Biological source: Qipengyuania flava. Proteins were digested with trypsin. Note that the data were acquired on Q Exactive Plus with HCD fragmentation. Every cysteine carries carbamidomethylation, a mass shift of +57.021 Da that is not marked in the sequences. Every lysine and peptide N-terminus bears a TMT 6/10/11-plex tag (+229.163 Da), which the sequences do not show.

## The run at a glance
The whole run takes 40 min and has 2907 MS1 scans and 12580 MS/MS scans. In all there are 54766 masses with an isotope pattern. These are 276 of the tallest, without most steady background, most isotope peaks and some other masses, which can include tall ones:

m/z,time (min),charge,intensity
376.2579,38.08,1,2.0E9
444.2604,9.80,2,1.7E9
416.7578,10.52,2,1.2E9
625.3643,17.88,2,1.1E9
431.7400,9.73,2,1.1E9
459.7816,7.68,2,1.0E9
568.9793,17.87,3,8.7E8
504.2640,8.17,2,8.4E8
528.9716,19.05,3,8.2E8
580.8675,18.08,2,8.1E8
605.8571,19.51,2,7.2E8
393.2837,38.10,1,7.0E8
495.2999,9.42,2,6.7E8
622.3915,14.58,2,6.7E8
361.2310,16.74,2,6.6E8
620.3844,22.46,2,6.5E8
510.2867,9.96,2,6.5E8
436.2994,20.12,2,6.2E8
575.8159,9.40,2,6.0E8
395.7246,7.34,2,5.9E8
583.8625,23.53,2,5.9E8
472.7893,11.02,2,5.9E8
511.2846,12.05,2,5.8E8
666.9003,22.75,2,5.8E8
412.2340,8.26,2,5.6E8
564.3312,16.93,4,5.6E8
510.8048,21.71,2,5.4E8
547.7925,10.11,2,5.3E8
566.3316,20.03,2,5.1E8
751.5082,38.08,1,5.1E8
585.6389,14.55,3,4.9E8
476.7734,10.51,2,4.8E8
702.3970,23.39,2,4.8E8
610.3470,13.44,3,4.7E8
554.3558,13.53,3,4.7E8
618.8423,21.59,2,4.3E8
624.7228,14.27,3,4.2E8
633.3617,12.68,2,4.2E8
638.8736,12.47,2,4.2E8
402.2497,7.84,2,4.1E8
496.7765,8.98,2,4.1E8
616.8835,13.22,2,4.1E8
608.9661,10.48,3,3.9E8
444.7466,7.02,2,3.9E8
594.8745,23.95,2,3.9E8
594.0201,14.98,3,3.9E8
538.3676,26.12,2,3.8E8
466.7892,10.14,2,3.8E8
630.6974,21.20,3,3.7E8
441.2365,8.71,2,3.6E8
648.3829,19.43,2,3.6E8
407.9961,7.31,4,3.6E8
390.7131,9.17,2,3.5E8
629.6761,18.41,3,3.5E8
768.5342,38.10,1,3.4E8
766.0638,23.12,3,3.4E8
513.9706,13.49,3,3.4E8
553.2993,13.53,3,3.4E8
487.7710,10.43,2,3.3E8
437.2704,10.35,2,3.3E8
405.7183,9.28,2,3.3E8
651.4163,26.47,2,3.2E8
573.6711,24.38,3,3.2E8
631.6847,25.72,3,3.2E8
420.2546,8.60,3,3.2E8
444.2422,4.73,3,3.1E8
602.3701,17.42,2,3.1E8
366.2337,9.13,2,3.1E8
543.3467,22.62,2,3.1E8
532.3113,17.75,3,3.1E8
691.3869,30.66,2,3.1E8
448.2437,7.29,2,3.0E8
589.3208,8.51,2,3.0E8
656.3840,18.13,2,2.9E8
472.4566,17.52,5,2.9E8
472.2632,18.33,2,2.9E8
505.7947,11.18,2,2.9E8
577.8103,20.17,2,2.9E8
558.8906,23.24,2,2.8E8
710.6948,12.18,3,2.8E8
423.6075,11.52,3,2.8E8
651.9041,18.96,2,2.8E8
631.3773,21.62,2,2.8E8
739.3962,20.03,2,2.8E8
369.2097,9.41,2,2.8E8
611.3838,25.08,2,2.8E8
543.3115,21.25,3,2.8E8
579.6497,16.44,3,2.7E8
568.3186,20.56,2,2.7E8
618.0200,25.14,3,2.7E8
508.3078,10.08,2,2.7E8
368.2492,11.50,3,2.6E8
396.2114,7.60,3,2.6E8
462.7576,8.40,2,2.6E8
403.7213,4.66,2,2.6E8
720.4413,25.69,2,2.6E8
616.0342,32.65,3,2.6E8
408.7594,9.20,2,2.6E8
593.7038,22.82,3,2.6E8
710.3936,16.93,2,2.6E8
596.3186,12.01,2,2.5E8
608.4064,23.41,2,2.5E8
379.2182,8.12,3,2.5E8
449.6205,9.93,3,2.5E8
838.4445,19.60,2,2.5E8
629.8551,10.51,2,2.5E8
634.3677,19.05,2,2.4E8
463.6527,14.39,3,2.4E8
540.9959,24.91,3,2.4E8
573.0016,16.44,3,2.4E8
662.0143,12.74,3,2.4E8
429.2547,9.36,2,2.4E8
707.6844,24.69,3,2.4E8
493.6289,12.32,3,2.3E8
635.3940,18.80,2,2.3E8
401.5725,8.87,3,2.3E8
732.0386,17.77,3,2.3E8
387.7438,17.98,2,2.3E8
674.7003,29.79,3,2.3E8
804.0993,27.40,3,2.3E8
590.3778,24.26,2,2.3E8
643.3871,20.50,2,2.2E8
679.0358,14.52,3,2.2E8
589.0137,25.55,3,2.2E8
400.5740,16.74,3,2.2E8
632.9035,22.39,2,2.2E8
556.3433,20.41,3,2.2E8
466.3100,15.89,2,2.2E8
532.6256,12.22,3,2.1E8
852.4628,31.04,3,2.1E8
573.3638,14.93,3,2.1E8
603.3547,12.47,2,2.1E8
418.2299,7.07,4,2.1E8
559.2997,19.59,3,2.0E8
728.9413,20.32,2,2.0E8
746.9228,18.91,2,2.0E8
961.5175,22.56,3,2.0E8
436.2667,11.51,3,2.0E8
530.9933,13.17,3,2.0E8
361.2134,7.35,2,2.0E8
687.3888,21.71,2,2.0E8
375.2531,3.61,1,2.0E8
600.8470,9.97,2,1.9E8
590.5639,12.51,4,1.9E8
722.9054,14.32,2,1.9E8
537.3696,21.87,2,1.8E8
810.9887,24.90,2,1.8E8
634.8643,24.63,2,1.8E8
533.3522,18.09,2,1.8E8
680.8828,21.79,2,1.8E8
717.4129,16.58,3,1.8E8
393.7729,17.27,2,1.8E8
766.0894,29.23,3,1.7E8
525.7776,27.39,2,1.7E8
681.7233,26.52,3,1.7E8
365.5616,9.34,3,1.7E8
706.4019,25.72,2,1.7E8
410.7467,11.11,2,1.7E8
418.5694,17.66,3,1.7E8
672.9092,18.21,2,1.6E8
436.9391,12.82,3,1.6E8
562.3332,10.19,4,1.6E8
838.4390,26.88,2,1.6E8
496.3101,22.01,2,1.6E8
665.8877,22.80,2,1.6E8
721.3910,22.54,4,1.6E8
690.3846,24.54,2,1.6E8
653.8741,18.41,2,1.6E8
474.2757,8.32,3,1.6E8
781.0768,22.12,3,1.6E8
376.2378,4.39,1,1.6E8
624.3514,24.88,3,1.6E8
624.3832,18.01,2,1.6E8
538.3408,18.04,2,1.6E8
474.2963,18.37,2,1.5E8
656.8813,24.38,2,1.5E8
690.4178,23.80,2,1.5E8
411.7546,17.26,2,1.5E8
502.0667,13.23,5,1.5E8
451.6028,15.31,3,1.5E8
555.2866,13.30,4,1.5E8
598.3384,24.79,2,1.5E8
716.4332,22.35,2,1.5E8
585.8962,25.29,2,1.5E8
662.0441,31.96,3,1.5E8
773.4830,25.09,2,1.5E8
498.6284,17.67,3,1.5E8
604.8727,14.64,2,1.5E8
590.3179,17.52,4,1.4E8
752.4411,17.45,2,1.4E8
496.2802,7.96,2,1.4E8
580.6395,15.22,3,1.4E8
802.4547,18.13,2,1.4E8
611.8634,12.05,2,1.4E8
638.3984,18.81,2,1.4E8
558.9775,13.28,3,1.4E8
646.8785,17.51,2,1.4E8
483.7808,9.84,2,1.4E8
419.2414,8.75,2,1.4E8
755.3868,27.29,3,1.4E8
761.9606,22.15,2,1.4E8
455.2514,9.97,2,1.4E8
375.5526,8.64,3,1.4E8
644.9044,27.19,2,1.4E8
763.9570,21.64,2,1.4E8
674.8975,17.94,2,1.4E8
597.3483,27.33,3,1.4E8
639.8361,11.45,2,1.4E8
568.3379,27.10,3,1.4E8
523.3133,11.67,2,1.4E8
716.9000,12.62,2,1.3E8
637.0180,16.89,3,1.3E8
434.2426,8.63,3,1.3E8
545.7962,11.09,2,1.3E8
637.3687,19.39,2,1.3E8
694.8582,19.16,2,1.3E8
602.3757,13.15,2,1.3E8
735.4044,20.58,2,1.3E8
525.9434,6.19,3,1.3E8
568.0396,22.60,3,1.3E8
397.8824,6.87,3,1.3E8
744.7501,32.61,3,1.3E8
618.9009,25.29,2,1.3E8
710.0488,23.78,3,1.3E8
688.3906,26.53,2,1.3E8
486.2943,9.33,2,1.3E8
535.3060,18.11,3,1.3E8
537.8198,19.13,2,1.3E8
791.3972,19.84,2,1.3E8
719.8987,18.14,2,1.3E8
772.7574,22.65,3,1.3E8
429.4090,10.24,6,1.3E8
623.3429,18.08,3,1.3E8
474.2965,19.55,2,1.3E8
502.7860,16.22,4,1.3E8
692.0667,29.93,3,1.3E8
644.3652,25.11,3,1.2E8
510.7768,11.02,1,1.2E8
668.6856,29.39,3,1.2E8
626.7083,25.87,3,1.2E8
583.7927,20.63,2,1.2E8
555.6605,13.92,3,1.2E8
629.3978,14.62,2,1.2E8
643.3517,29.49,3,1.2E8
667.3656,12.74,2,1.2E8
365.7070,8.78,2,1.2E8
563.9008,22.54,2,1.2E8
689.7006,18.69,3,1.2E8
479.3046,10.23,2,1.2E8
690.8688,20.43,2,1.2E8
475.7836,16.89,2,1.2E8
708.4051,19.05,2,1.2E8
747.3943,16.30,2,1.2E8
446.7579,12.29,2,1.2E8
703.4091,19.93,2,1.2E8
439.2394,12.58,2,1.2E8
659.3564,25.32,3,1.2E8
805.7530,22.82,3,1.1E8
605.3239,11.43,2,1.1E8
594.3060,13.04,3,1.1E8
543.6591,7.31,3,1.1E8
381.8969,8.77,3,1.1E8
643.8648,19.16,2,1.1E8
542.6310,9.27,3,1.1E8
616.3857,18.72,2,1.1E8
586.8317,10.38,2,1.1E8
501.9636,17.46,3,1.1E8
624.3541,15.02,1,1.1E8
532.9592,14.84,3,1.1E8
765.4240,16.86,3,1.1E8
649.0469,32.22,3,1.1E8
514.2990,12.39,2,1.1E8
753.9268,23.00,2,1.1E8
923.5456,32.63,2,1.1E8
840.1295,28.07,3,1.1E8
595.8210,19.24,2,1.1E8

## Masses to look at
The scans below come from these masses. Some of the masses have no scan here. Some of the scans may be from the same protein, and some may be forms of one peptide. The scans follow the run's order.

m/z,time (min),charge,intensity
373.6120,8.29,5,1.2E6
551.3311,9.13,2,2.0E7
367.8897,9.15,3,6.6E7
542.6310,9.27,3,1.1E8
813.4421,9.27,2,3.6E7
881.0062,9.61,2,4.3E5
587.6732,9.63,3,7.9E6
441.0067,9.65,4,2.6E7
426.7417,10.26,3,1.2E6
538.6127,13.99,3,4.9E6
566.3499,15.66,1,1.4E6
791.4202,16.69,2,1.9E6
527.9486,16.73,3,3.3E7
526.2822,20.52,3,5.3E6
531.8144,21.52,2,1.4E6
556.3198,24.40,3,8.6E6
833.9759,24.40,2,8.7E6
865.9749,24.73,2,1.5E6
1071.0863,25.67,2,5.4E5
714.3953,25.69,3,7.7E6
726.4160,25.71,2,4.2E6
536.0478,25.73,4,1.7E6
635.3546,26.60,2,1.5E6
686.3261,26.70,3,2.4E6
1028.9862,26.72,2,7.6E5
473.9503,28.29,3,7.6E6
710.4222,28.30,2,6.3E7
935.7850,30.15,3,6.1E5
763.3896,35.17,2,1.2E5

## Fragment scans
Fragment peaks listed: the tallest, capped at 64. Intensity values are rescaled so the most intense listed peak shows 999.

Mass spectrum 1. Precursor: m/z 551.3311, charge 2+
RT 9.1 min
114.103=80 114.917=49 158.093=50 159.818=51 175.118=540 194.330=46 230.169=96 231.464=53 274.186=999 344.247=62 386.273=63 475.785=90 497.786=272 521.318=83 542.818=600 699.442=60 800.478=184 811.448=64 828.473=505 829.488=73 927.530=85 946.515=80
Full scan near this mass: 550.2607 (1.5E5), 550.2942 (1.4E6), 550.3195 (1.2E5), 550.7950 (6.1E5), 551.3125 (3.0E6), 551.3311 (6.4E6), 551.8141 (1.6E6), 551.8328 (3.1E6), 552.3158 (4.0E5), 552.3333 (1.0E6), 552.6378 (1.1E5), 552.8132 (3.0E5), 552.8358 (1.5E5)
Fragment annotation:
- 158.09: y1-NH3
- 175.12: y1
- 230.17: intact tag
- 274.19: y2
- 386.27: b1
- 542.82: parent-NH3++
- 699.44: b4
- 800.48: a5
- 811.45: b5-NH3
- 828.47: b5
- 927.53: b6
Peptide candidates: {"RLEAEVR": "very likely, 90%"}
From: Tetratricopeptide repeat protein (EKJ_09390, A0A3T1CGJ1, Qipengyuania flava)

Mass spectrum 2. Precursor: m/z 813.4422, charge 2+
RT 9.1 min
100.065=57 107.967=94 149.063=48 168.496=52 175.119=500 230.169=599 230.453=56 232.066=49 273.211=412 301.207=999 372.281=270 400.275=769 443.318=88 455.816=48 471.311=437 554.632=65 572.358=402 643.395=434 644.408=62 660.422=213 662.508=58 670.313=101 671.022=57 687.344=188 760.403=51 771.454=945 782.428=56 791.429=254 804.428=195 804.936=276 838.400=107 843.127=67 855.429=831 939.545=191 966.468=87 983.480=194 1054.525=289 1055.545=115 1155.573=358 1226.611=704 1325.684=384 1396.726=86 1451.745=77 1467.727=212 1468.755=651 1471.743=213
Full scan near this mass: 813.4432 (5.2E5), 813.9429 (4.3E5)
Fragment annotation:
- 175.12: y1
- 230.17: intact tag
- 273.21: a1
- 301.21: b1
- 372.28: a2
- 400.28: b2
- 443.32: a3
- 471.31: b3
- 572.36: b4
- 643.40: b5
- 670.31: y6-NH3
- 687.34: y6
- 771.45: b6
- 804.94: parent-NH3++
- 838.40: y8-NH3
- 855.43: y8
- 939.55: b8
- 966.47: y9-NH3
- 983.48: y9
- 1054.53: y10
- 1155.57: y11
- 1226.61: y12
- 1325.68: y13
Peptide candidates: {"AVATAQPAGPTQER": "near certain, 99%"}
From: Tetratricopeptide repeat protein (EKJ_09390, A0A3T1CGJ1, Qipengyuania flava)

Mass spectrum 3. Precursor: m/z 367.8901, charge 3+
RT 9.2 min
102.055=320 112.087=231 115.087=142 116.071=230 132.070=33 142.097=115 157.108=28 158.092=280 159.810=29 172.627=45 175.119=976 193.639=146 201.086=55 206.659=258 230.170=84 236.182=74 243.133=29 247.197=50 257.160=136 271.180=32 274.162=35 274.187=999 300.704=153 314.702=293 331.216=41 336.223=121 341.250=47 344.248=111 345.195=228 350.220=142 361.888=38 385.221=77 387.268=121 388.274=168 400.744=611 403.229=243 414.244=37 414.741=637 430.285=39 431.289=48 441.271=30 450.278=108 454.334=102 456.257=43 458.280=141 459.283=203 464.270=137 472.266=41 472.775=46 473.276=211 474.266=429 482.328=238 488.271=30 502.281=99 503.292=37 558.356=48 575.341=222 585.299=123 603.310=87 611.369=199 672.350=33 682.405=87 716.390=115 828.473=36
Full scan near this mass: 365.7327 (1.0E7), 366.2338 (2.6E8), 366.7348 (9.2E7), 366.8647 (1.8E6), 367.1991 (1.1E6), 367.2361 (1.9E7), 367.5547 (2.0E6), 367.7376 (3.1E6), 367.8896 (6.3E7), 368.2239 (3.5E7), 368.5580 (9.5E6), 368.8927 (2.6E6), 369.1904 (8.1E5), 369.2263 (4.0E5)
The same neutral mass as scan 1, at another charge and at about the same time. The peaks in common include that scan's b5, y1 and y2.
Fragment annotation:
- 102.06: imm E
- 112.09: imm R-NH3
- 157.11: y1-H2O
- 158.09: y1-NH3
- 175.12: y1
- 193.64: b1++
- 201.09: int(EA)
- 230.17: intact tag
- 243.13: int(LE)
- 257.16: y2-NH3
- 274.19: y2
- 314.70: b3++
- 350.22: b4++
- 361.89: parent-H2O+++
- 385.22: y3-H2O
- 403.23: y3
- 414.74: b5++
- 456.26: y4-H2O
- 474.27: y4
- 482.33: b2-NH3
- 585.30: y5-H2O
- 603.31: y5
- 611.37: b3-NH3
- 682.41: b4-NH3
- 716.39: y6
- 828.47: b5
Peptide candidates: {"RLEAEVR": "near certain, 99%"}
From: Tetratricopeptide repeat protein (EKJ_09390, A0A3T1CGJ1, Qipengyuania flava)

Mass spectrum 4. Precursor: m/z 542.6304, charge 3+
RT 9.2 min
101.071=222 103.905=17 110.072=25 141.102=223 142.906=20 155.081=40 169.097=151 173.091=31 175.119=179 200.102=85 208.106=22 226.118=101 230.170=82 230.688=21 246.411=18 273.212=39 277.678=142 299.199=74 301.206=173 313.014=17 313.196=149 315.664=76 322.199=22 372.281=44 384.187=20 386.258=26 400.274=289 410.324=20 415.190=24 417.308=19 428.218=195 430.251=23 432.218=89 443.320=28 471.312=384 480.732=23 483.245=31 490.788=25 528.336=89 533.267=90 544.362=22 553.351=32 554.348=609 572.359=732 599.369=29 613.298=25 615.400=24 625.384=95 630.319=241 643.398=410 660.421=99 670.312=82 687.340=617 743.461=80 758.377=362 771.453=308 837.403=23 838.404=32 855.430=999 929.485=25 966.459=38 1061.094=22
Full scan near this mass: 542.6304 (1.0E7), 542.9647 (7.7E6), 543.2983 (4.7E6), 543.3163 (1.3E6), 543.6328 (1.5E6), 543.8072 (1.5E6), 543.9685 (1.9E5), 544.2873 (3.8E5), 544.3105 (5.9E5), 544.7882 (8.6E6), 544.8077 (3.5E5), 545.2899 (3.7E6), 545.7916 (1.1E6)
Same neutral mass as scan 2, at another charge and at about the same time. The peaks in common include that scan's b2, b3, b4, b5, b6, y1, y6 and y8.
Fragment annotation:
- 101.07: imm Q
- 141.10: int(PA-CO)
- 155.08: int(GP)
- 169.10: int(PA)
- 173.09: int(AT)
- 175.12: y1
- 200.10: int(AQ)
- 226.12: int(QP)
- 230.17: intact tag
- 273.21: a1
- 301.21: b1
- 315.66: y5++
- 372.28: a2
- 384.19: int(GPTQ)
- 400.27: b2
- 415.19: y3-NH3
- 428.22: y8++
- 432.22: y3
- 443.32: a3
- 471.31: b3
- 483.25: y9-H2O++
- 533.27: y4
- 544.36: a4
- 554.35: b4-H2O
- 572.36: b4
- 613.30: y5-NH3
- 615.40: a5
- 625.38: b5-H2O
- 630.32: y5
- 643.40: b5
- 670.31: y6-NH3
- 687.34: y6
- 743.46: a6
- 758.38: y7
- 771.45: b6
- 838.40: y8-NH3
- 855.43: y8
- 966.46: y9-NH3
Peptide candidates: {"AVATAQPAGPTQER": "near certain, 99%"}
From: Tetratricopeptide repeat protein (EKJ_09390, A0A3T1CGJ1, Qipengyuania flava)

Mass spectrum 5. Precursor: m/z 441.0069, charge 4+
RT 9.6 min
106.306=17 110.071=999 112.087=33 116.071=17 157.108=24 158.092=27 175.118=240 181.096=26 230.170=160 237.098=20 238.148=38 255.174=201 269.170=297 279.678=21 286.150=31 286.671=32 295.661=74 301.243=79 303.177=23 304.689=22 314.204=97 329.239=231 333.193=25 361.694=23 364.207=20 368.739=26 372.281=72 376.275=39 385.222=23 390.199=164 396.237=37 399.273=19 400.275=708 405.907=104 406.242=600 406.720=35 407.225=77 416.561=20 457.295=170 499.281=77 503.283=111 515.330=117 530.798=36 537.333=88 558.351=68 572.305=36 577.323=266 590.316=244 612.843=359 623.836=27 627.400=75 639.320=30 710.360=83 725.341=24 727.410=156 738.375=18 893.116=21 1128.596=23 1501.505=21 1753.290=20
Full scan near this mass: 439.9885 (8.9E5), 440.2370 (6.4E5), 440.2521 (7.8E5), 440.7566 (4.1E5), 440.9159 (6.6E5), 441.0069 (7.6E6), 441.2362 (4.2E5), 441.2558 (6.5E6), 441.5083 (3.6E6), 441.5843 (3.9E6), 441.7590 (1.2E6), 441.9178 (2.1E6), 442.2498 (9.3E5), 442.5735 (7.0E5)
Fragment annotation:
- 110.07: imm H
- 112.09: imm R-NH3
- 157.11: y1-H2O
- 158.09: y1-NH3
- 175.12: y1
- 230.17: intact tag
- 269.17: b3++
- 286.15: y2-NH3
- 301.24: a1
- 303.18: y2
- 304.69: b4++
- 329.24: b1
- 333.19: y8+++
- 364.21: y6++
- 372.28: a2
- 385.22: y10+++
- 400.28: b2
- 499.28: y8++
- 515.33: y4
- 537.33: b3
- 577.32: y10++
- 612.84: y11++
- 727.41: y6
Peptide candidates: {"VAHAGVNRPDVIQR": "near certain, 99%"}
From: NAD(P)H quinone oxidoreductase (EKJ_03340, A0A3T1CEU6, Qipengyuania flava)

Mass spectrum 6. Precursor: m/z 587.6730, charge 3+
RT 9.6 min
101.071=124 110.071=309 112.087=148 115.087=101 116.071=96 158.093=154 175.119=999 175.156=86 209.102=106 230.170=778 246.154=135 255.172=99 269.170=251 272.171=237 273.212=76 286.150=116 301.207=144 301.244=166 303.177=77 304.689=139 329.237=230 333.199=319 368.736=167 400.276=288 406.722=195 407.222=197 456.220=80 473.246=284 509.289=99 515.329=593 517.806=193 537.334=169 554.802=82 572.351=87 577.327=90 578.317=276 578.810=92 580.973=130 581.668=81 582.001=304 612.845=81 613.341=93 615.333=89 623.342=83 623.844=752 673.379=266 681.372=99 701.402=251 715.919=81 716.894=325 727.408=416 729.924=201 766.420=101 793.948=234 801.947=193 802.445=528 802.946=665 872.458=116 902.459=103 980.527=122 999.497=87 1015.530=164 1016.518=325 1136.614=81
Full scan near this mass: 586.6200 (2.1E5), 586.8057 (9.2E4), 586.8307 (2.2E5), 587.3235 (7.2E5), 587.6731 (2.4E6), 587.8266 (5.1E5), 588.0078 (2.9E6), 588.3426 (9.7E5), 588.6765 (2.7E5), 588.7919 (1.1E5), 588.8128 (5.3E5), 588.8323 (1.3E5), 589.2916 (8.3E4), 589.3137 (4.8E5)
Same neutral mass as scan 5, at another charge and at about the same time. The peaks in common include scan 5's b3++, b4++, y1, y2, y4, y6, y10++ and y11++.
Fragment annotation:
- 101.07: imm Q
- 110.07: imm H
- 112.09: imm R-NH3
- 158.09: y1-NH3
- 175.12: y1
- 209.10: int(AH)
- 230.17: intact tag
- 269.17: b3++
- 286.15: y2-NH3
- 301.24: a1
- 303.18: y2
- 304.69: b4++
- 329.24: b1
- 333.20: b5++
- 400.28: b2
- 509.29: b8-NH3++
- 515.33: y4
- 517.81: b8++
- 537.33: b3
- 577.33: y10++
- 581.67: parent-H2O+++
- 582.00: parent-NH3+++
- 612.85: y11++
- 613.34: y11++ isotope
- 615.33: b10-NH3++
- 623.84: b10++
- 673.38: b11++
- 681.37: y12++
- 716.89: y13++
- 727.41: y6
- 729.92: b12++
- 793.95: b13++
- 980.53: y8-NH3
- 1136.61: y10-NH3
Peptide candidates: {"VAHAGVNRPDVIQR": "near certain, 99%"}
From: NAD(P)H quinone oxidoreductase (EKJ_03340, A0A3T1CEU6, Qipengyuania flava)

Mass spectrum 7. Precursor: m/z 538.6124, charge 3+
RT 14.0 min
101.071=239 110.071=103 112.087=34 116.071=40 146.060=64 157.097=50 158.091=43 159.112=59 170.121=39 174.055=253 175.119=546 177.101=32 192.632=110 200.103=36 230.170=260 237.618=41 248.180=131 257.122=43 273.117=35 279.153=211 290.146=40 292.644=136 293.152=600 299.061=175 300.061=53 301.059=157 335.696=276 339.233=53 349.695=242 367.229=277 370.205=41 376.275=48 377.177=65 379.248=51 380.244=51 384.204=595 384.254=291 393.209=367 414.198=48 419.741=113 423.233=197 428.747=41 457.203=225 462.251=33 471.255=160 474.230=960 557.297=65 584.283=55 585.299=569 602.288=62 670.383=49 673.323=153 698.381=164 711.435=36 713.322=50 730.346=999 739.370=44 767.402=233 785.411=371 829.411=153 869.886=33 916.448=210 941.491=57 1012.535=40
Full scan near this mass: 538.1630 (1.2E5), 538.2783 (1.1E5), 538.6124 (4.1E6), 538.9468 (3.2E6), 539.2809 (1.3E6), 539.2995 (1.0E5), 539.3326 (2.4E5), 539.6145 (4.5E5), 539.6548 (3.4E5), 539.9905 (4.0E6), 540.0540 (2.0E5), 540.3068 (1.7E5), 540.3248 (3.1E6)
Fragment annotation:
- 101.07: imm Q
- 110.07: imm H
- 112.09: imm R-NH3
- 157.10: int(VG)
- 158.09: y1-NH3
- 175.12: y1
- 200.10: int(AQ)
- 230.17: intact tag
- 237.62: y4++
- 257.12: int(GAQ)
- 273.12: y2-NH3
- 290.15: y2
- 292.64: y5-H2O++
- 293.15: b2++
- 339.23: a1
- 349.70: b3++
- 367.23: b1
- 377.18: y3
- 384.20: b4-H2O++
- 393.21: b4++
- 457.20: y4-NH3
- 462.25: b6-H2O++
- 471.26: b6++
- 474.23: y4
- 557.30: a2
- 584.28: y5-H2O
- 585.30: b2
- 602.29: y5
- 670.38: a3
- 673.32: y6
- 698.38: b3
- 713.32: y7-NH3
- 730.35: y7
- 767.40: b4-H2O
- 785.41: b4
- 829.41: y8
- 916.45: y9
- 941.49: b6
- 1012.54: b7
Peptide candidates: {"HW(+31.99)LSVGAQPSDR": "very likely, 90%"}
From: Small ribosomal subunit protein bS16 (rpsP, A0A222EUW5, Qipengyuania flava)

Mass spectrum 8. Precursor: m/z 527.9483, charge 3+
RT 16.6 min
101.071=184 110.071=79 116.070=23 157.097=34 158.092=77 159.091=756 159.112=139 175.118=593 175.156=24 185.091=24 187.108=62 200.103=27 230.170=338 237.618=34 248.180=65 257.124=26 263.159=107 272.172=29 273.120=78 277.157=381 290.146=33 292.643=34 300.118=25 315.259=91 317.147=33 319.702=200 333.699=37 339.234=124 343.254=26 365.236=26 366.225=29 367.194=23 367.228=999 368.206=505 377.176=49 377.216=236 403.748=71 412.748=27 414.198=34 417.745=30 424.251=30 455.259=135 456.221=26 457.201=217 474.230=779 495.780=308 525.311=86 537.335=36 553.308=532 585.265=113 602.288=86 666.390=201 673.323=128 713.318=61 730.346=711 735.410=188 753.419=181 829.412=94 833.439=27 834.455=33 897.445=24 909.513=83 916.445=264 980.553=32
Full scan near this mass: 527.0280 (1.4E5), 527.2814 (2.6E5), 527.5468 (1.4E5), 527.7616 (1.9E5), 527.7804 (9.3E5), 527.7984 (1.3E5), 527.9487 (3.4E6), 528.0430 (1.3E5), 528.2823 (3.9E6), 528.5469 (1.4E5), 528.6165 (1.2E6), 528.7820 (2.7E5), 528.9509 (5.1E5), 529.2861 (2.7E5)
Against scan 7, the neutral mass is about 31.99 Da lighter. Recurring here: that scan's y3, y4, y4++, y5, y6, y7, y8 and y9. Shifted by that mass, divided by the ion's charge: that scan's b2 to 553.31, b2++ to 277.16, b3 to 666.39, b3++ to 333.70, b4 to 753.42.
Fragment annotation:
- 101.07: imm Q
- 110.07: imm H
- 157.10: int(VG)
- 158.09: y1-NH3
- 159.09: imm W
- 159.11: int(SV-CO)
- 175.12: y1
- 185.09: int(PS)
- 187.11: int(SV)
- 200.10: int(AQ)
- 230.17: intact tag
- 237.62: y4++
- 257.12: int(GAQ)
- 273.12: y2-NH3
- 277.16: b2++
- 290.15: y2
- 292.64: y5-H2O++
- 300.12: int(PSD)
- 333.70: b3++
- 339.23: a1
- 367.23: b1
- 368.21: b4-H2O++
- 377.18: y3
- 377.22: b4++
- 417.75: b5-H2O++
- 455.26: b6++
- 456.22: y4-H2O
- 457.20: y4-NH3
- 474.23: y4
- 525.31: a2
- 553.31: b2
- 585.27: y5-NH3
- 602.29: y5
- 666.39: b3
- 673.32: y6
- 713.32: y7-NH3
- 730.35: y7
- 735.41: b4-H2O
- 753.42: b4
- 829.41: y8
- 909.51: b6
- 916.45: y9
- 980.55: b7
Peptide candidates: {"HWLSVGAQPSDR": "near certain, 99%"}
From: Small ribosomal subunit protein bS16 (rpsP, A0A222EUW5, Qipengyuania flava)

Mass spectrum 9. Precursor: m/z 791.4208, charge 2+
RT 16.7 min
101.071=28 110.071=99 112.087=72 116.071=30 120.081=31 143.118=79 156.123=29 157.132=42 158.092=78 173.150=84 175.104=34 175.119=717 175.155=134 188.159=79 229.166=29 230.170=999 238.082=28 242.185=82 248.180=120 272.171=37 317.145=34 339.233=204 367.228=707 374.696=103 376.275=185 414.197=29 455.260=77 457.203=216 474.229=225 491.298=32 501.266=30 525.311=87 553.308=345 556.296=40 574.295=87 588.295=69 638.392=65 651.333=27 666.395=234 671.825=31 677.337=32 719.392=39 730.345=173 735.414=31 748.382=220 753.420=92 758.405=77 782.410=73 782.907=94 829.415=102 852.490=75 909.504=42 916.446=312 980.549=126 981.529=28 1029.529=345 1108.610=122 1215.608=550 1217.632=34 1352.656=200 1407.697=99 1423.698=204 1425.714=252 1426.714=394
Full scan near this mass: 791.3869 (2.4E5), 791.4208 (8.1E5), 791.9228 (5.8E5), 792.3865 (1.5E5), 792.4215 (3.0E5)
Same neutral mass as scan 8, in a different charge state and at about the same time. Shared peaks include scan 8's b6, b6++, b7, y1, y4, y7, y8 and y9.
Fragment annotation:
- 101.07: imm Q
- 110.07: imm H
- 112.09: imm R-NH3
- 158.09: y1-NH3
- 175.12: y1
- 230.17: intact tag
- 339.23: a1
- 367.23: b1
- 455.26: b6++
- 457.20: y4-NH3
- 474.23: y4
- 525.31: a2
- 553.31: b2
- 638.39: a3
- 666.40: b3
- 730.35: y7
- 735.41: b4-H2O
- 753.42: b4
- 782.41: parent-H2O++
- 782.91: parent-NH3++
- 829.42: y8
- 852.49: b5
- 909.50: b6
- 916.45: y9
- 980.55: b7
- 1029.53: y10
- 1108.61: b8
- 1215.61: y11
Peptide candidates: {"HWLSVGAQPSDR": "near certain, 99%"}
From: Small ribosomal subunit protein bS16 (rpsP, A0A222EUW5, Qipengyuania flava)

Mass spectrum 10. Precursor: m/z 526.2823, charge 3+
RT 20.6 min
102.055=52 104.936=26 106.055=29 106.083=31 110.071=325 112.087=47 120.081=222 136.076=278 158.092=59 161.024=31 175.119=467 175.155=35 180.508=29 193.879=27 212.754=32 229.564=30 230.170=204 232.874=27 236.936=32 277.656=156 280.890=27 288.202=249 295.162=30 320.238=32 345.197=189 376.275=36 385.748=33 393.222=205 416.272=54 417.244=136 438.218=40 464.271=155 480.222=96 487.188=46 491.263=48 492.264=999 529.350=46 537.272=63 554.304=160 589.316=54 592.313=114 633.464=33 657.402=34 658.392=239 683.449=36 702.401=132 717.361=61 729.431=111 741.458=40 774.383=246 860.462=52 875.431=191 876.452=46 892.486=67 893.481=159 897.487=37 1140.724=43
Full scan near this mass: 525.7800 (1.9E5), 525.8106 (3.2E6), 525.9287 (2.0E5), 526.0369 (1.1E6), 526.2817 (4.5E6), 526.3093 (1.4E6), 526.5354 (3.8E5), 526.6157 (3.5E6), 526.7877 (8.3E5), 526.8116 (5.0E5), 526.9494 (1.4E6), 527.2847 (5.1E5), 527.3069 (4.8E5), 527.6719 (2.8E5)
Fragment annotation:
- 102.06: imm E
- 110.07: imm H
- 112.09: imm R-NH3
- 120.08: imm F
- 136.08: imm Y
- 158.09: y1-NH3
- 175.12: y1
- 230.17: intact tag
- 277.66: y4++
- 288.20: y2
- 345.20: b1
- 417.24: y3
- 438.22: y7++
- 464.27: a2
- 487.19: int(GYHE)
- 492.26: b2
- 537.27: y4-NH3
- 554.30: y4
- 589.32: b3
- 702.40: b4
- 717.36: y5
- 774.38: y6
- 860.46: b6
- 875.43: y7
Peptide candidates: {"DFPLTGYHELR": "near certain, 99%"}
From: NADH-quinone oxidoreductase subunit C (nuoC, A0A5P6NF52, Qipengyuania flava)
Likely also present: SVIEAFR [z=2] - y3 393.22, b3 529.35, b4 658.39, b5 729.43

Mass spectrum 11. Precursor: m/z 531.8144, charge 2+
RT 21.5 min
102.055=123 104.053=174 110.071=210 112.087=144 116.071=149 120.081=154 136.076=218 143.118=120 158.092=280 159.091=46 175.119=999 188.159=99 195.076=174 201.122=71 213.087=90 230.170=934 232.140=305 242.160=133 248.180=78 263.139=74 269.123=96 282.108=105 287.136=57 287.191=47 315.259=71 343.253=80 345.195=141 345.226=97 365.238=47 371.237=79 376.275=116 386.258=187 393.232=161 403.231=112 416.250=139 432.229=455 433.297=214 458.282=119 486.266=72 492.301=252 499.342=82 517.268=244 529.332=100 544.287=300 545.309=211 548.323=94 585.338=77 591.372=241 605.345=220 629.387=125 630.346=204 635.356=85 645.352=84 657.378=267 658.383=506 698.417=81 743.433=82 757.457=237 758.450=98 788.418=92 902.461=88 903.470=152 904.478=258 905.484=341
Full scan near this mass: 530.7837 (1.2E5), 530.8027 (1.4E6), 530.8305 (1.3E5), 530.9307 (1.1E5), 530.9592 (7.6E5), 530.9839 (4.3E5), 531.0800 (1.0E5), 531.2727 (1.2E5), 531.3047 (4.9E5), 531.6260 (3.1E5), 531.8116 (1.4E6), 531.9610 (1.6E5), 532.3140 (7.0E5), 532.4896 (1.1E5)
Fragment annotation:
- 104.05: imm M
- 112.09: imm R-NH3
- 158.09: y1-NH3
- 175.12: y1
- 230.17: intact tag
- 315.26: a1
- 343.25: b1
- 458.28: b2
- 545.31: b3
- 605.35: y5
- 757.46: b5
Peptide candidates: {"LDSIVMR": "toss-up, 60%"}
From: Methylenetetrahydrofolate--tRNA-(uracil-5-)-methyltransferase TrmFO (trmFO, A0A3T1CIT6, Qipengyuania flava), if the peptide is right

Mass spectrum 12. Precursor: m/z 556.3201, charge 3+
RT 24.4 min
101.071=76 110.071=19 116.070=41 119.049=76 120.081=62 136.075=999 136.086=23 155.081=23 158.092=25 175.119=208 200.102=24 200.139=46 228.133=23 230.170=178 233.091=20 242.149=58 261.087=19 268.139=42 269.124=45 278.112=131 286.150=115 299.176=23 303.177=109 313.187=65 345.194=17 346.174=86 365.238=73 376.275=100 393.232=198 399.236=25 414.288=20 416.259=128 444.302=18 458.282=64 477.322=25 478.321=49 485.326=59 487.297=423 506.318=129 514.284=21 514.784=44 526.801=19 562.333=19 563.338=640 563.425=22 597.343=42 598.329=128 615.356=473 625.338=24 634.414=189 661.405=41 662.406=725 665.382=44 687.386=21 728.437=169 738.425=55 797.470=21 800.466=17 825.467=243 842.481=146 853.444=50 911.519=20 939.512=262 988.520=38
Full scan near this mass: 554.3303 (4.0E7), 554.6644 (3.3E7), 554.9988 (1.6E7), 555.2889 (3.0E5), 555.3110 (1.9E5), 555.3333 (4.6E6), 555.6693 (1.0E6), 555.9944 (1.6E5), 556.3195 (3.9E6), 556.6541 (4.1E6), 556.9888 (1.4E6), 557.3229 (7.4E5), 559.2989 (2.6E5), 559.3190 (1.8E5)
Fragment annotation:
- 101.07: imm Q
- 136.08: imm Y
- 158.09: y1-NH3
- 175.12: y1
- 200.10: int(QA)
- 200.14: int(NI-CO)
- 228.13: int(NI)
- 230.17: intact tag
- 242.15: int(IQ)
- 278.11: int(YN)
- 286.15: y2-NH3
- 303.18: y2
- 313.19: int(IQA)
- 365.24: a1
- 393.23: b1
- 399.24: y3-NH3
- 416.26: y3
- 478.32: a2
- 487.30: y4
- 506.32: b2
- 563.34: b3
- 598.33: y5-NH3
- 615.36: y5
- 634.41: a4
- 662.41: b4
- 728.44: y6
- 797.47: a5
- 825.47: b5
- 842.48: y7
- 911.52: a6
- 939.51: b6
- 988.52: y8-NH3
Peptide candidates: {"YIGVYNIQAIQR": "near certain, 99%"}
From: Polysaccharide export protein (D0Y83_12435, A0A5P6NDH2, Qipengyuania flava)

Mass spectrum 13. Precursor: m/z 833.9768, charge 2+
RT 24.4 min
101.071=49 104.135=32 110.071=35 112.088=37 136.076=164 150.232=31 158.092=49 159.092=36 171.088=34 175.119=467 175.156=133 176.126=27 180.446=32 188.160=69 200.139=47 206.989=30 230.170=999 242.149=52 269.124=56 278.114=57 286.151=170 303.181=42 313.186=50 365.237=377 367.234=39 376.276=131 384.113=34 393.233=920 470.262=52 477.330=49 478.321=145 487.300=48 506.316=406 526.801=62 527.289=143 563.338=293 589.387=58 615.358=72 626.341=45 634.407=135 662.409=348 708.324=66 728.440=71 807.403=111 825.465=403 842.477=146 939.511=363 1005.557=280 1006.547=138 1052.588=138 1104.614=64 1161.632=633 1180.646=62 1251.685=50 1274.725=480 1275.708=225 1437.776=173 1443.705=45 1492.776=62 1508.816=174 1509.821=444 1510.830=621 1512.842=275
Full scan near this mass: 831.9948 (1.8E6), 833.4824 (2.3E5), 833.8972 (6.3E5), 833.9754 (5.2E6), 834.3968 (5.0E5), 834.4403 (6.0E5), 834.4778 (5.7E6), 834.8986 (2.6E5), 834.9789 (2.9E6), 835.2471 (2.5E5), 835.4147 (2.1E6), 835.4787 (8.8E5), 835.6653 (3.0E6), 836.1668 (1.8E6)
Same neutral mass as scan 12, at another charge and at about the same time. Recurring here: that scan's b5, b6, y1, y2, y4, y5, y6 and y7.
Fragment annotation:
- 101.07: imm Q
- 112.09: imm R-NH3
- 136.08: imm Y
- 158.09: y1-NH3
- 175.12: y1
- 230.17: intact tag
- 242.15: int(IQ)
- 278.11: int(YN)
- 286.15: y2-NH3
- 303.18: y2
- 313.19: int(IQA)
- 365.24: a1
- 393.23: b1
- 478.32: a2
- 487.30: y4
- 506.32: b2
- 563.34: b3
- 615.36: y5
- 634.41: a4
- 662.41: b4
- 728.44: y6
- 825.47: b5
- 842.48: y7
- 939.51: b6
- 1005.56: y8
- 1052.59: b7
- 1104.61: y9
- 1161.63: y10
- 1180.65: b8
- 1251.69: b9
- 1274.73: y11
Peptide candidates: {"YIGVYNIQAIQR": "near certain, 99%"}
From: Polysaccharide export protein (D0Y83_12435, A0A5P6NDH2, Qipengyuania flava)

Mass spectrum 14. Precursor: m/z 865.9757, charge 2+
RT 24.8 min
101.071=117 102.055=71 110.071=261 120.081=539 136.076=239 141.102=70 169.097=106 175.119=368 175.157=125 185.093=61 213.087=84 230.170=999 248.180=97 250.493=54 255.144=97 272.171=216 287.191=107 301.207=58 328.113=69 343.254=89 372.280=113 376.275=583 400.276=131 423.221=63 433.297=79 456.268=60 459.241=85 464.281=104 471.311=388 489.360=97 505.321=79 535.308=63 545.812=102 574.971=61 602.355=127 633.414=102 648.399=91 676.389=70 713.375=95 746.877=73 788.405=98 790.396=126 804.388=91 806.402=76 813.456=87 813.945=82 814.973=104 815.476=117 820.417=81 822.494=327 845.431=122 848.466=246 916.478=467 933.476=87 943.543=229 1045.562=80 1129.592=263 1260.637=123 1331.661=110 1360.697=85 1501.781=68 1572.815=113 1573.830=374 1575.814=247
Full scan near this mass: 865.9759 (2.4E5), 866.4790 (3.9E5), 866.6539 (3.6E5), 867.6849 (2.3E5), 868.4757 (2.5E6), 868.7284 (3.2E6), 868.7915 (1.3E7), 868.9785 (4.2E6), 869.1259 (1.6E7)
Fragment annotation:
- 102.06: imm E
- 136.08: imm Y
- 175.12: y1
- 230.17: intact tag
- 255.14: y2-NH3
- 272.17: y2
- 287.19: b1
- 372.28: a2
- 400.28: b2
- 471.31: b3
- 602.36: b4
- 788.41: b6
- 815.48: y7
- 845.43: b7
- 916.48: b8
- 943.54: y9
- 1129.59: y11
- 1260.64: y12
- 1331.66: y13
- 1360.70: b12
Peptide candidates: {"GLAMGEGAPAYLVPR": "near certain, 99%"}
From: ATPase (D0Y83_13745, A0A5P6NE33, Qipengyuania flava)

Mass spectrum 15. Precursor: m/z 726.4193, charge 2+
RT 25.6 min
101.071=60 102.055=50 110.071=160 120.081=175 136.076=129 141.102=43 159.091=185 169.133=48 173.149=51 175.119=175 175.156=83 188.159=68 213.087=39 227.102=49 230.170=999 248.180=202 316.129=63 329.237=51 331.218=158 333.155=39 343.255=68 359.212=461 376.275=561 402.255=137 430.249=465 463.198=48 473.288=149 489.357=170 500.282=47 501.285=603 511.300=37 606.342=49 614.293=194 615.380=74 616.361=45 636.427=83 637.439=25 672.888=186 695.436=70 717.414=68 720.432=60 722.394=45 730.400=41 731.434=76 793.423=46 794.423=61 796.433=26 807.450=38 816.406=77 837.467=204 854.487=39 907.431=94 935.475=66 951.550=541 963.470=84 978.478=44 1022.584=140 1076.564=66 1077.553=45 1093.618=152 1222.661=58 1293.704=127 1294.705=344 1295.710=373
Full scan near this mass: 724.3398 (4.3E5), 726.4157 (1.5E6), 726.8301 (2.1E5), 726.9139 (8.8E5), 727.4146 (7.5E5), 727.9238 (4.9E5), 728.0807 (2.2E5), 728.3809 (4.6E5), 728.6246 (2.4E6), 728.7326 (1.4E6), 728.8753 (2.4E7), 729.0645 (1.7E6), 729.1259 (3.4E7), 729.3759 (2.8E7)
Fragment annotation:
- 102.06: imm E
- 120.08: imm F
- 159.09: imm W
- 230.17: intact tag
- 316.13: int(PW(+31.99))
- 331.22: a1
- 359.21: b1
- 376.28: y1
- 402.26: a2
- 430.25: b2
- 463.20: int(PW(+31.99)F)
- 473.29: a3
- 489.36: y2
- 501.29: b3
- 636.43: y3
- 717.41: parent-H2O++
- 816.41: b5
- 837.47: y4-NH3
- 854.49: y4
- 935.48: a6
- 951.55: y5
- 963.47: b6
- 1022.58: y6
- 1076.56: b7
- 1093.62: y7
Peptide candidates: {"EAAPW(+31.99)FLK": "very likely, 90%"}
From: Tetratricopeptide repeat protein (EKJ_09390, A0A3T1CGJ1, Qipengyuania flava)

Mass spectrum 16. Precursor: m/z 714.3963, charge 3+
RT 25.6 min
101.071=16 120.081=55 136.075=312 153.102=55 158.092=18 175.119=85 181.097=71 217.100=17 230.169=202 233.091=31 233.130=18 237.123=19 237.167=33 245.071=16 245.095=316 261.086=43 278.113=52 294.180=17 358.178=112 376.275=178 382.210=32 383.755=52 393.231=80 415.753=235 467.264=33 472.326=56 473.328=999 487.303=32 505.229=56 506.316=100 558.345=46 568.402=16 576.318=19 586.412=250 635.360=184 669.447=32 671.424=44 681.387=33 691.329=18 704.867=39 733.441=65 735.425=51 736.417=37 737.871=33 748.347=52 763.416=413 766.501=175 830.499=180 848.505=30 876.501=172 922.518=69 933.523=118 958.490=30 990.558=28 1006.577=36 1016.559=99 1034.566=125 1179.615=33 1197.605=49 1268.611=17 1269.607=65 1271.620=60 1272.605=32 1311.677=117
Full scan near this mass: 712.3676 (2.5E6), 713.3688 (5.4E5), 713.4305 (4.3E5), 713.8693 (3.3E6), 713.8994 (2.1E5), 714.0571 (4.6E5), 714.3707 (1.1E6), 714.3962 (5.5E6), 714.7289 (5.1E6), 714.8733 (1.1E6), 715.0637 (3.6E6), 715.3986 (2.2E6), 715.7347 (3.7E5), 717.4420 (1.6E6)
Fragment annotation:
- 101.07: imm Q
- 136.08: imm Y
- 217.10: int(PM(+15.99)-CO)
- 230.17: intact tag
- 237.17: y2++
- 245.10: int(PM(+15.99))
- 278.11: int(YN)
- 358.18: int(PM(+15.99)L)
- 376.28: y1
- 383.76: y5-CH4SO++
- 393.23: b1
- 415.75: y5++
- 473.33: y2
- 506.32: b2
- 568.40: y3-H2O
- 586.41: y3
- 635.36: b3
- 669.45: y4-CH4SO
- 733.44: y4
- 735.43: a4
- 763.42: b4
- 766.50: y5-CH4SO
- 830.50: y5
- 848.51: a5
- 876.50: b5
- 933.52: b6
- 1006.58: a7
- 1016.56: b7-H2O
- 1034.57: b7
- 1179.62: b8-H2O
- 1311.68: b9
Peptide candidates: {"YLEQIGTYNPM(+15.99)LPK": "near certain, 99%"}
From: Small ribosomal subunit protein bS16 (rpsP, A0A222EUW5, Qipengyuania flava)

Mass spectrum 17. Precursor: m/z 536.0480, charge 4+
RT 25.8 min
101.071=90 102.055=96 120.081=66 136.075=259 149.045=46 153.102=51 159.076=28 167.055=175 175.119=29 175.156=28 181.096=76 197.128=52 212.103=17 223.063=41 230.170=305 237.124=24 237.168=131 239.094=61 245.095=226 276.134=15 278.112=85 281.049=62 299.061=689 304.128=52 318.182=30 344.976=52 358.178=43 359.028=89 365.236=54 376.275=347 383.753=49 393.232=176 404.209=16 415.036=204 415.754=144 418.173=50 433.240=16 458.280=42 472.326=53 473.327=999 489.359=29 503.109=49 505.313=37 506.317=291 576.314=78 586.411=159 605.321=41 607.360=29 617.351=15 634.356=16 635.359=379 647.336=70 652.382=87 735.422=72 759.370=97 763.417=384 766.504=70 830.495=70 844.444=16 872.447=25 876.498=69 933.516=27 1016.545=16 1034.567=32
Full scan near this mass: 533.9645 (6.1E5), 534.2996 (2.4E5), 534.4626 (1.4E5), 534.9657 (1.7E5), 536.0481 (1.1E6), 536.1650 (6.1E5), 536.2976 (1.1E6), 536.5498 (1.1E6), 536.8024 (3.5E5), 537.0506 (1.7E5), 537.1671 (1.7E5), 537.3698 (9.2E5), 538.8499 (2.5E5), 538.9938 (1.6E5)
The same neutral mass as scan 16, in a different charge state and at about the same time. The peaks in common include that scan's b6, b7, y1, y2, y2++, y3, y5 and y5++.
Fragment annotation:
- 101.07: imm Q
- 102.06: imm E
- 136.08: imm Y
- 159.08: int(GT)
- 212.10: int(NP)
- 230.17: intact tag
- 237.17: y2++
- 245.10: int(PM(+15.99))
- 278.11: int(YN)
- 358.18: int(PM(+15.99)L)
- 365.24: a1
- 376.28: y1
- 383.75: y5-CH4SO++
- 393.23: b1
- 415.75: y5++
- 473.33: y2
- 506.32: b2
- 586.41: y3
- 607.36: a3
- 617.35: b3-H2O
- 635.36: b3
- 735.42: a4
- 763.42: b4
- 766.50: y5-CH4SO
- 830.50: y5
- 876.50: b5
- 933.52: b6
- 1034.57: b7
Peptide candidates: {"YLEQIGTYNPM(+15.99)LPK": "near certain, 99%"}
From: Small ribosomal subunit protein bS16 (rpsP, A0A222EUW5, Qipengyuania flava)

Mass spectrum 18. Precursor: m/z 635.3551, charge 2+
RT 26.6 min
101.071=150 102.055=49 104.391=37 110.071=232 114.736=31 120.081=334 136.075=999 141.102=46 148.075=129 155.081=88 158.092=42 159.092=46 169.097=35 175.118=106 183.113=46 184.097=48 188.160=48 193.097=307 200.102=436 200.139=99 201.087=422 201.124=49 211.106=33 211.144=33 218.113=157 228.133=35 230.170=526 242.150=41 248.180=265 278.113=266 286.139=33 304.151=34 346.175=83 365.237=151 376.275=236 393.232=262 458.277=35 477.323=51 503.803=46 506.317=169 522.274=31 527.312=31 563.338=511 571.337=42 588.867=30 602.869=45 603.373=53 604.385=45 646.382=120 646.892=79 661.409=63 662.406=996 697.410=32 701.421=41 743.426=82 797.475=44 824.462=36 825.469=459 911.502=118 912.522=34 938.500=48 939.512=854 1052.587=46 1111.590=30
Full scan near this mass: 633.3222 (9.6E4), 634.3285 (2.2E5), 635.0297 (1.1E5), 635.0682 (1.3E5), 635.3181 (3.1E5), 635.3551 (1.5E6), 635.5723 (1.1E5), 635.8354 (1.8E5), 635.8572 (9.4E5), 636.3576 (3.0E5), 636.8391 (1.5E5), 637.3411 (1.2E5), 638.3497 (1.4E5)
Relative to scan 12, this peptide measures about 397.24 Da lighter. Recurring here: scan 12's b1, b2, b3, b4, b5 and b6. Moved by the same mass: scan 12's y5 to 218.11 (y2 here).
Fragment annotation:
- 101.07: imm Q
- 136.08: imm Y
- 200.10: y2-H2O
- 200.14: int(NI-CO)
- 201.09: y2-NH3
- 218.11: y2
- 228.13: int(NI)
- 230.17: intact tag
- 242.15: int(IQ)
- 278.11: int(YN)
- 365.24: a1
- 393.23: b1
- 506.32: b2
- 563.34: b3
- 662.41: b4
- 797.48: a5
- 825.47: b5
- 939.51: b6
- 1052.59: b7
Peptide candidates: {"YIGVYNIQA": "near certain, 99%"}
From: Polysaccharide export protein (D0Y83_12435, A0A5P6NDH2, Qipengyuania flava)

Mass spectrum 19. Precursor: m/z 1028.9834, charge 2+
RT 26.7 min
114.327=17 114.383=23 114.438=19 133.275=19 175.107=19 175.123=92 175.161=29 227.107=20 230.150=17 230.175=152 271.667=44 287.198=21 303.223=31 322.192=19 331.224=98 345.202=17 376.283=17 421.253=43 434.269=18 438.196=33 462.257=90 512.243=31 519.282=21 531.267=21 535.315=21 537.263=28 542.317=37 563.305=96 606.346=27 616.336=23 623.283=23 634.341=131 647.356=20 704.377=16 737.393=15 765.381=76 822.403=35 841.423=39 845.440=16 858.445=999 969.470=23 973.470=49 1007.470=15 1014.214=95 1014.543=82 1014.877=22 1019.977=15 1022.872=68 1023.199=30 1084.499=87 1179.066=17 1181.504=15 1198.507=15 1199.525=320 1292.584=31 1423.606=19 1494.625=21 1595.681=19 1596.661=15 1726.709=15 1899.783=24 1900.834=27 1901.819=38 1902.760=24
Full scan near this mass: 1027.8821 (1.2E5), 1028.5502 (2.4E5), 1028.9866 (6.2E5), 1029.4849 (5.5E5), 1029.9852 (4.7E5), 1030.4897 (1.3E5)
Fragment annotation:
- 303.22: a1
- 421.25: y3
- 438.20: int(PGGPE)
- 462.26: b2
- 535.32: a3
- 537.26: int(PGGPEV)
- 563.31: b3
- 606.35: a4
- 616.34: b4-H2O
- 634.34: b4
- 647.36: y5
- 704.38: y6
- 765.38: b5
- 822.40: b6
- 841.42: y8-NH3
- 858.45: y8
- 969.47: b7
- 973.47: y9
- 1019.98: parent-H2O++
- 1084.50: b8
- 1181.50: b9-H2O
- 1199.53: b9
- 1292.58: y12
Peptide candidates: {"TMTAMGFDDPGGPEVFR": "near certain, 99%"}
From: NAD(P)H quinone oxidoreductase (EKJ_03340, A0A3T1CEU6, Qipengyuania flava)

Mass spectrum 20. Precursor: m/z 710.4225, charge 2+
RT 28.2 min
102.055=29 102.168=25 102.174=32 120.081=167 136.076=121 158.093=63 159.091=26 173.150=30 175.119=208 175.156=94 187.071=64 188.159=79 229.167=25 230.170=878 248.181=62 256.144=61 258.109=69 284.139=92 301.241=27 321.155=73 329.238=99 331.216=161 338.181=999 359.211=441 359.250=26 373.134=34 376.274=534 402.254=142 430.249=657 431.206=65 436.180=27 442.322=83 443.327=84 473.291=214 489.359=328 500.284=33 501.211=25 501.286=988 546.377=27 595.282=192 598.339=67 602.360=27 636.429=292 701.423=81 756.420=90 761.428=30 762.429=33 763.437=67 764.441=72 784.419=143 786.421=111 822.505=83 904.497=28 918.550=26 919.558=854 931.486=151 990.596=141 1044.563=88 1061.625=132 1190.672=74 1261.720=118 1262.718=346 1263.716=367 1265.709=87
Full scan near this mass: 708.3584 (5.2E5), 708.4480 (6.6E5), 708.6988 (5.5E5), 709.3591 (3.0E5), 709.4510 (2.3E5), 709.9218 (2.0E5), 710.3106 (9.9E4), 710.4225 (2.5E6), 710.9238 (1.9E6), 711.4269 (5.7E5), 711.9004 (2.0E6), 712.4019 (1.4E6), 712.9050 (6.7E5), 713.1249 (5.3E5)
Relative to scan 15, this peptide measures about 31.99 Da lighter. Shared peaks include that scan's b1, b2, b3, y1, y2 and y3. Shifted by that mass: scan 15's b5 to 784.42, b6 to 931.49, b7 to 1044.56, y4 to 822.51, y5 to 919.56.
Fragment annotation:
- 102.06: imm E
- 120.08: imm F
- 159.09: imm W
- 230.17: intact tag
- 256.14: int(PW-CO)
- 284.14: int(PW)
- 331.22: a1
- 359.21: b1
- 359.25: y1-NH3
- 376.27: y1
- 402.25: a2
- 430.25: b2
- 431.21: int(PWF)
- 473.29: a3
- 489.36: y2
- 501.29: b3
- 598.34: b4
- 636.43: y3
- 701.42: parent-H2O++
- 756.42: a5
- 784.42: b5
- 822.51: y4
- 919.56: y5
- 931.49: b6
- 990.60: y6
- 1044.56: b7
- 1061.63: y7
Peptide candidates: {"EAAPWFLK": "near certain, 99%"}
From: Tetratricopeptide repeat protein (EKJ_09390, A0A3T1CGJ1, Qipengyuania flava)

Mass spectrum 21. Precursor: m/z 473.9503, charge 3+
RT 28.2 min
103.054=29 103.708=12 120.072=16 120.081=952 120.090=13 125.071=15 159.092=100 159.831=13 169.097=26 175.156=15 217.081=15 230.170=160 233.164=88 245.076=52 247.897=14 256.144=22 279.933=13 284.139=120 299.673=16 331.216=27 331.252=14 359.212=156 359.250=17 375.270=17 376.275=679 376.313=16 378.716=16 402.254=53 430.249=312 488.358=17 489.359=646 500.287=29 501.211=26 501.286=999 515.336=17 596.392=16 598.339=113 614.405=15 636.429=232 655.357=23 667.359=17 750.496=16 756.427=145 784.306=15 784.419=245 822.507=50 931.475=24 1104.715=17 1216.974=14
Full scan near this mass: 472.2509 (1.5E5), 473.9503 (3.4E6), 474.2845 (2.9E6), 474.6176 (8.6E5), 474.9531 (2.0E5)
The same neutral mass as scan 20, at another charge and at about the same time. Shared peaks include that scan's b2, b3, b4, b5, y1, y2, y3 and y4.
Fragment annotation:
- 120.08: imm F
- 159.09: imm W
- 169.10: int(AP)
- 230.17: intact tag
- 256.14: int(PW-CO)
- 284.14: int(PW)
- 331.22: a1
- 359.21: b1
- 359.25: y1-NH3
- 376.28: y1
- 402.25: a2
- 430.25: b2
- 489.36: y2
- 501.29: b3
- 598.34: b4
- 636.43: y3
- 756.43: a5
- 784.42: b5
- 822.51: y4
Peptide candidates: {"EAAPWFLK": "near certain, 99%"}
From: Tetratricopeptide repeat protein (EKJ_09390, A0A3T1CGJ1, Qipengyuania flava)

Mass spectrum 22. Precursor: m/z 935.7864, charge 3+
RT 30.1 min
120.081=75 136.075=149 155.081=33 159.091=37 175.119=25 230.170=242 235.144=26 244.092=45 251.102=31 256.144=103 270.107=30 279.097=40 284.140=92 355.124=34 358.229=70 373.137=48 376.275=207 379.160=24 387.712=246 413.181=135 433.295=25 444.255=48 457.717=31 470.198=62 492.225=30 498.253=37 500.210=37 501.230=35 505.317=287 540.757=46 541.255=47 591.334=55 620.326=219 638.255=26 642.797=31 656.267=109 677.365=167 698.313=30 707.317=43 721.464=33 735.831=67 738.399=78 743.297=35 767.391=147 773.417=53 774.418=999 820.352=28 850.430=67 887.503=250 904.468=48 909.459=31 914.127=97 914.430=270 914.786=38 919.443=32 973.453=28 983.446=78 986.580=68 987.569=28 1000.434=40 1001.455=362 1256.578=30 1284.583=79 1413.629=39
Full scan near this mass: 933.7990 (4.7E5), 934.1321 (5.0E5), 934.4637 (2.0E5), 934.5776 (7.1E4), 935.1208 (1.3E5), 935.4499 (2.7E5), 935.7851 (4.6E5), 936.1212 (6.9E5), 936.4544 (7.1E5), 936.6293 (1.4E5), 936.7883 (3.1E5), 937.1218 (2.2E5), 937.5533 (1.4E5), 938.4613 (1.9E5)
Fragment annotation:
- 120.08: imm F
- 136.08: imm Y
- 155.08: int(PG)
- 159.09: imm W
- 230.17: intact tag
- 244.09: int(GAD)
- 251.10: int(DY-CO)
- 256.14: int(PW-CO)
- 270.11: int(PGD)
- 279.10: int(DY)
- 284.14: int(PW)
- 358.23: b1
- 373.14: int(EGAD)
- 376.28: y1
- 387.71: y5++
- 413.18: int(PWE)
- 444.26: y6++
- 470.20: int(PWEG)
- 500.21: int(SPWE)
- 505.32: y2
- 620.33: b3
- 656.27: int(PWEGAD)
- 677.37: y4
- 767.39: b4
- 774.42: y5
- 850.43: b5-CH4SO
- 887.50: y6
- 914.43: b5
- 983.45: b6-H2O
- 986.58: y7
- 1001.46: b6
- 1284.58: b8
- 1413.63: b9
Peptide candidates: {"QFDFM(+15.99)SPWEGADYVLPGDEK": "near certain, 99%"}
From: NADH-quinone oxidoreductase subunit C (nuoC, A0A5P6NF52, Qipengyuania flava)

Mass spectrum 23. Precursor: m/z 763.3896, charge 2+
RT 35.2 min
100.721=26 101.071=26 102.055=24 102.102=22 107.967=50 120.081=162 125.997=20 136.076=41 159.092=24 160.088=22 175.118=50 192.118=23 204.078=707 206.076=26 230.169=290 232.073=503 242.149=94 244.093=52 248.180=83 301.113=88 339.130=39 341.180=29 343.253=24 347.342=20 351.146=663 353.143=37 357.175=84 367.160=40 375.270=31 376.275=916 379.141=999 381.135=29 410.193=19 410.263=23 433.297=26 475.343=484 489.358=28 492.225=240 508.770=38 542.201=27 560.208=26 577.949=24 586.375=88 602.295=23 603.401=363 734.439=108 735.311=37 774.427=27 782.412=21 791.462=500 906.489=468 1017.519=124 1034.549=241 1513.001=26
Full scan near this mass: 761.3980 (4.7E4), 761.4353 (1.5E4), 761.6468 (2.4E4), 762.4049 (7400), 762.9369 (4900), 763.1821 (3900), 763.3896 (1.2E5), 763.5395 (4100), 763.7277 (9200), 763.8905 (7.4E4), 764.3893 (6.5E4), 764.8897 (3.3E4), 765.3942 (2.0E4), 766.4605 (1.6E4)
Fragment annotation: none made
Peptide candidates: none found

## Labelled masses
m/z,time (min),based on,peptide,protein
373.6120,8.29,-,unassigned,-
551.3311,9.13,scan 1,RLEAEVR,Tetratricopeptide repeat protein (A0A3T1CGJ1)
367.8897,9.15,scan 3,RLEAEVR,Tetratricopeptide repeat protein (A0A3T1CGJ1)
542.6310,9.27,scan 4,AVATAQPAGPTQER,Tetratricopeptide repeat protein (A0A3T1CGJ1)
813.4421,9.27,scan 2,AVATAQPAGPTQER,Tetratricopeptide repeat protein (A0A3T1CGJ1)
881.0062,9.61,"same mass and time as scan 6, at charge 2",VAHAGVNRPDVIQR,NAD(P)H quinone oxidoreductase (A0A3T1CEU6)
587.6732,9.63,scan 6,VAHAGVNRPDVIQR,NAD(P)H quinone oxidoreductase (A0A3T1CEU6)
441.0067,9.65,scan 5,VAHAGVNRPDVIQR,NAD(P)H quinone oxidoreductase (A0A3T1CEU6)
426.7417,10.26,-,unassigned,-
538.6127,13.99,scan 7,HW(+31.99)LSVGAQPSDR,rpsP
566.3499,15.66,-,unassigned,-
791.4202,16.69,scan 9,HWLSVGAQPSDR,rpsP
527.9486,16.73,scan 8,HWLSVGAQPSDR,rpsP
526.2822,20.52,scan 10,DFPLTGYHELR,nuoC
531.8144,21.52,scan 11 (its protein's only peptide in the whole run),LDSIVMR (uncertain),"trmFO, if the peptide is right (rests on one peptide)"
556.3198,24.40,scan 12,YIGVYNIQAIQR,Polysaccharide export protein (A0A5P6NDH2)
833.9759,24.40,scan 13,YIGVYNIQAIQR,Polysaccharide export protein (A0A5P6NDH2)
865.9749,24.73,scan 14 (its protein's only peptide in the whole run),GLAMGEGAPAYLVPR,ATPase (A0A5P6NE33) (rests on one peptide)
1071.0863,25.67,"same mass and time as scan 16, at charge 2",YLEQIGTYNPM(+15.99)LPK,rpsP
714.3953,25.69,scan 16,YLEQIGTYNPM(+15.99)LPK,rpsP
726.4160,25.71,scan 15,EAAPW(+31.99)FLK,Tetratricopeptide repeat protein (A0A3T1CGJ1)
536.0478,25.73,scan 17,YLEQIGTYNPM(+15.99)LPK,rpsP
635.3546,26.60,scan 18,YIGVYNIQA,Polysaccharide export protein (A0A5P6NDH2)
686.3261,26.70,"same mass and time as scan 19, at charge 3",TMTAMGFDDPGGPEVFR,NAD(P)H quinone oxidoreductase (A0A3T1CEU6)
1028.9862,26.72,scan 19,TMTAMGFDDPGGPEVFR,NAD(P)H quinone oxidoreductase (A0A3T1CEU6)
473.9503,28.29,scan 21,EAAPWFLK,Tetratricopeptide repeat protein (A0A3T1CGJ1)
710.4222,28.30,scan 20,EAAPWFLK,Tetratricopeptide repeat protein (A0A3T1CGJ1)
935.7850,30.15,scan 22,QFDFM(+15.99)SPWEGADYVLPGDEK,nuoC
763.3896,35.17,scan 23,unassigned,-

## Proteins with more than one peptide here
- Scans 1, 2, 3, 4, 15, 20 and 21: 3 peptides of Tetratricopeptide repeat protein (EKJ_09390, A0A3T1CGJ1, Qipengyuania flava). These scans cover residues 39-45, 152-165 and 236-243 of its 307 residues.
- Scans 5, 6 and 19: 2 peptides of NAD(P)H quinone oxidoreductase (EKJ_03340, A0A3T1CEU6, Qipengyuania flava). These scans cover residues 8-24 and 42-55 of its 336 residues.
- Scans 7, 8, 9, 16 and 17: 2 peptides of Small ribosomal subunit protein bS16 (rpsP, A0A222EUW5, Qipengyuania flava). These scans cover residues 33-46 and 61-72 of its 153 residues.
- Scans 10 and 22: 2 peptides of NADH-quinone oxidoreductase subunit C (nuoC, A0A5P6NF52, Qipengyuania flava). These scans cover residues 153-163 and 184-203 of its 291 residues.
- Scans 12, 13 and 18: 2 peptides of Polysaccharide export protein (D0Y83_12435, A0A5P6NDH2, Qipengyuania flava). These scans cover residues 199-210 of its 257 residues.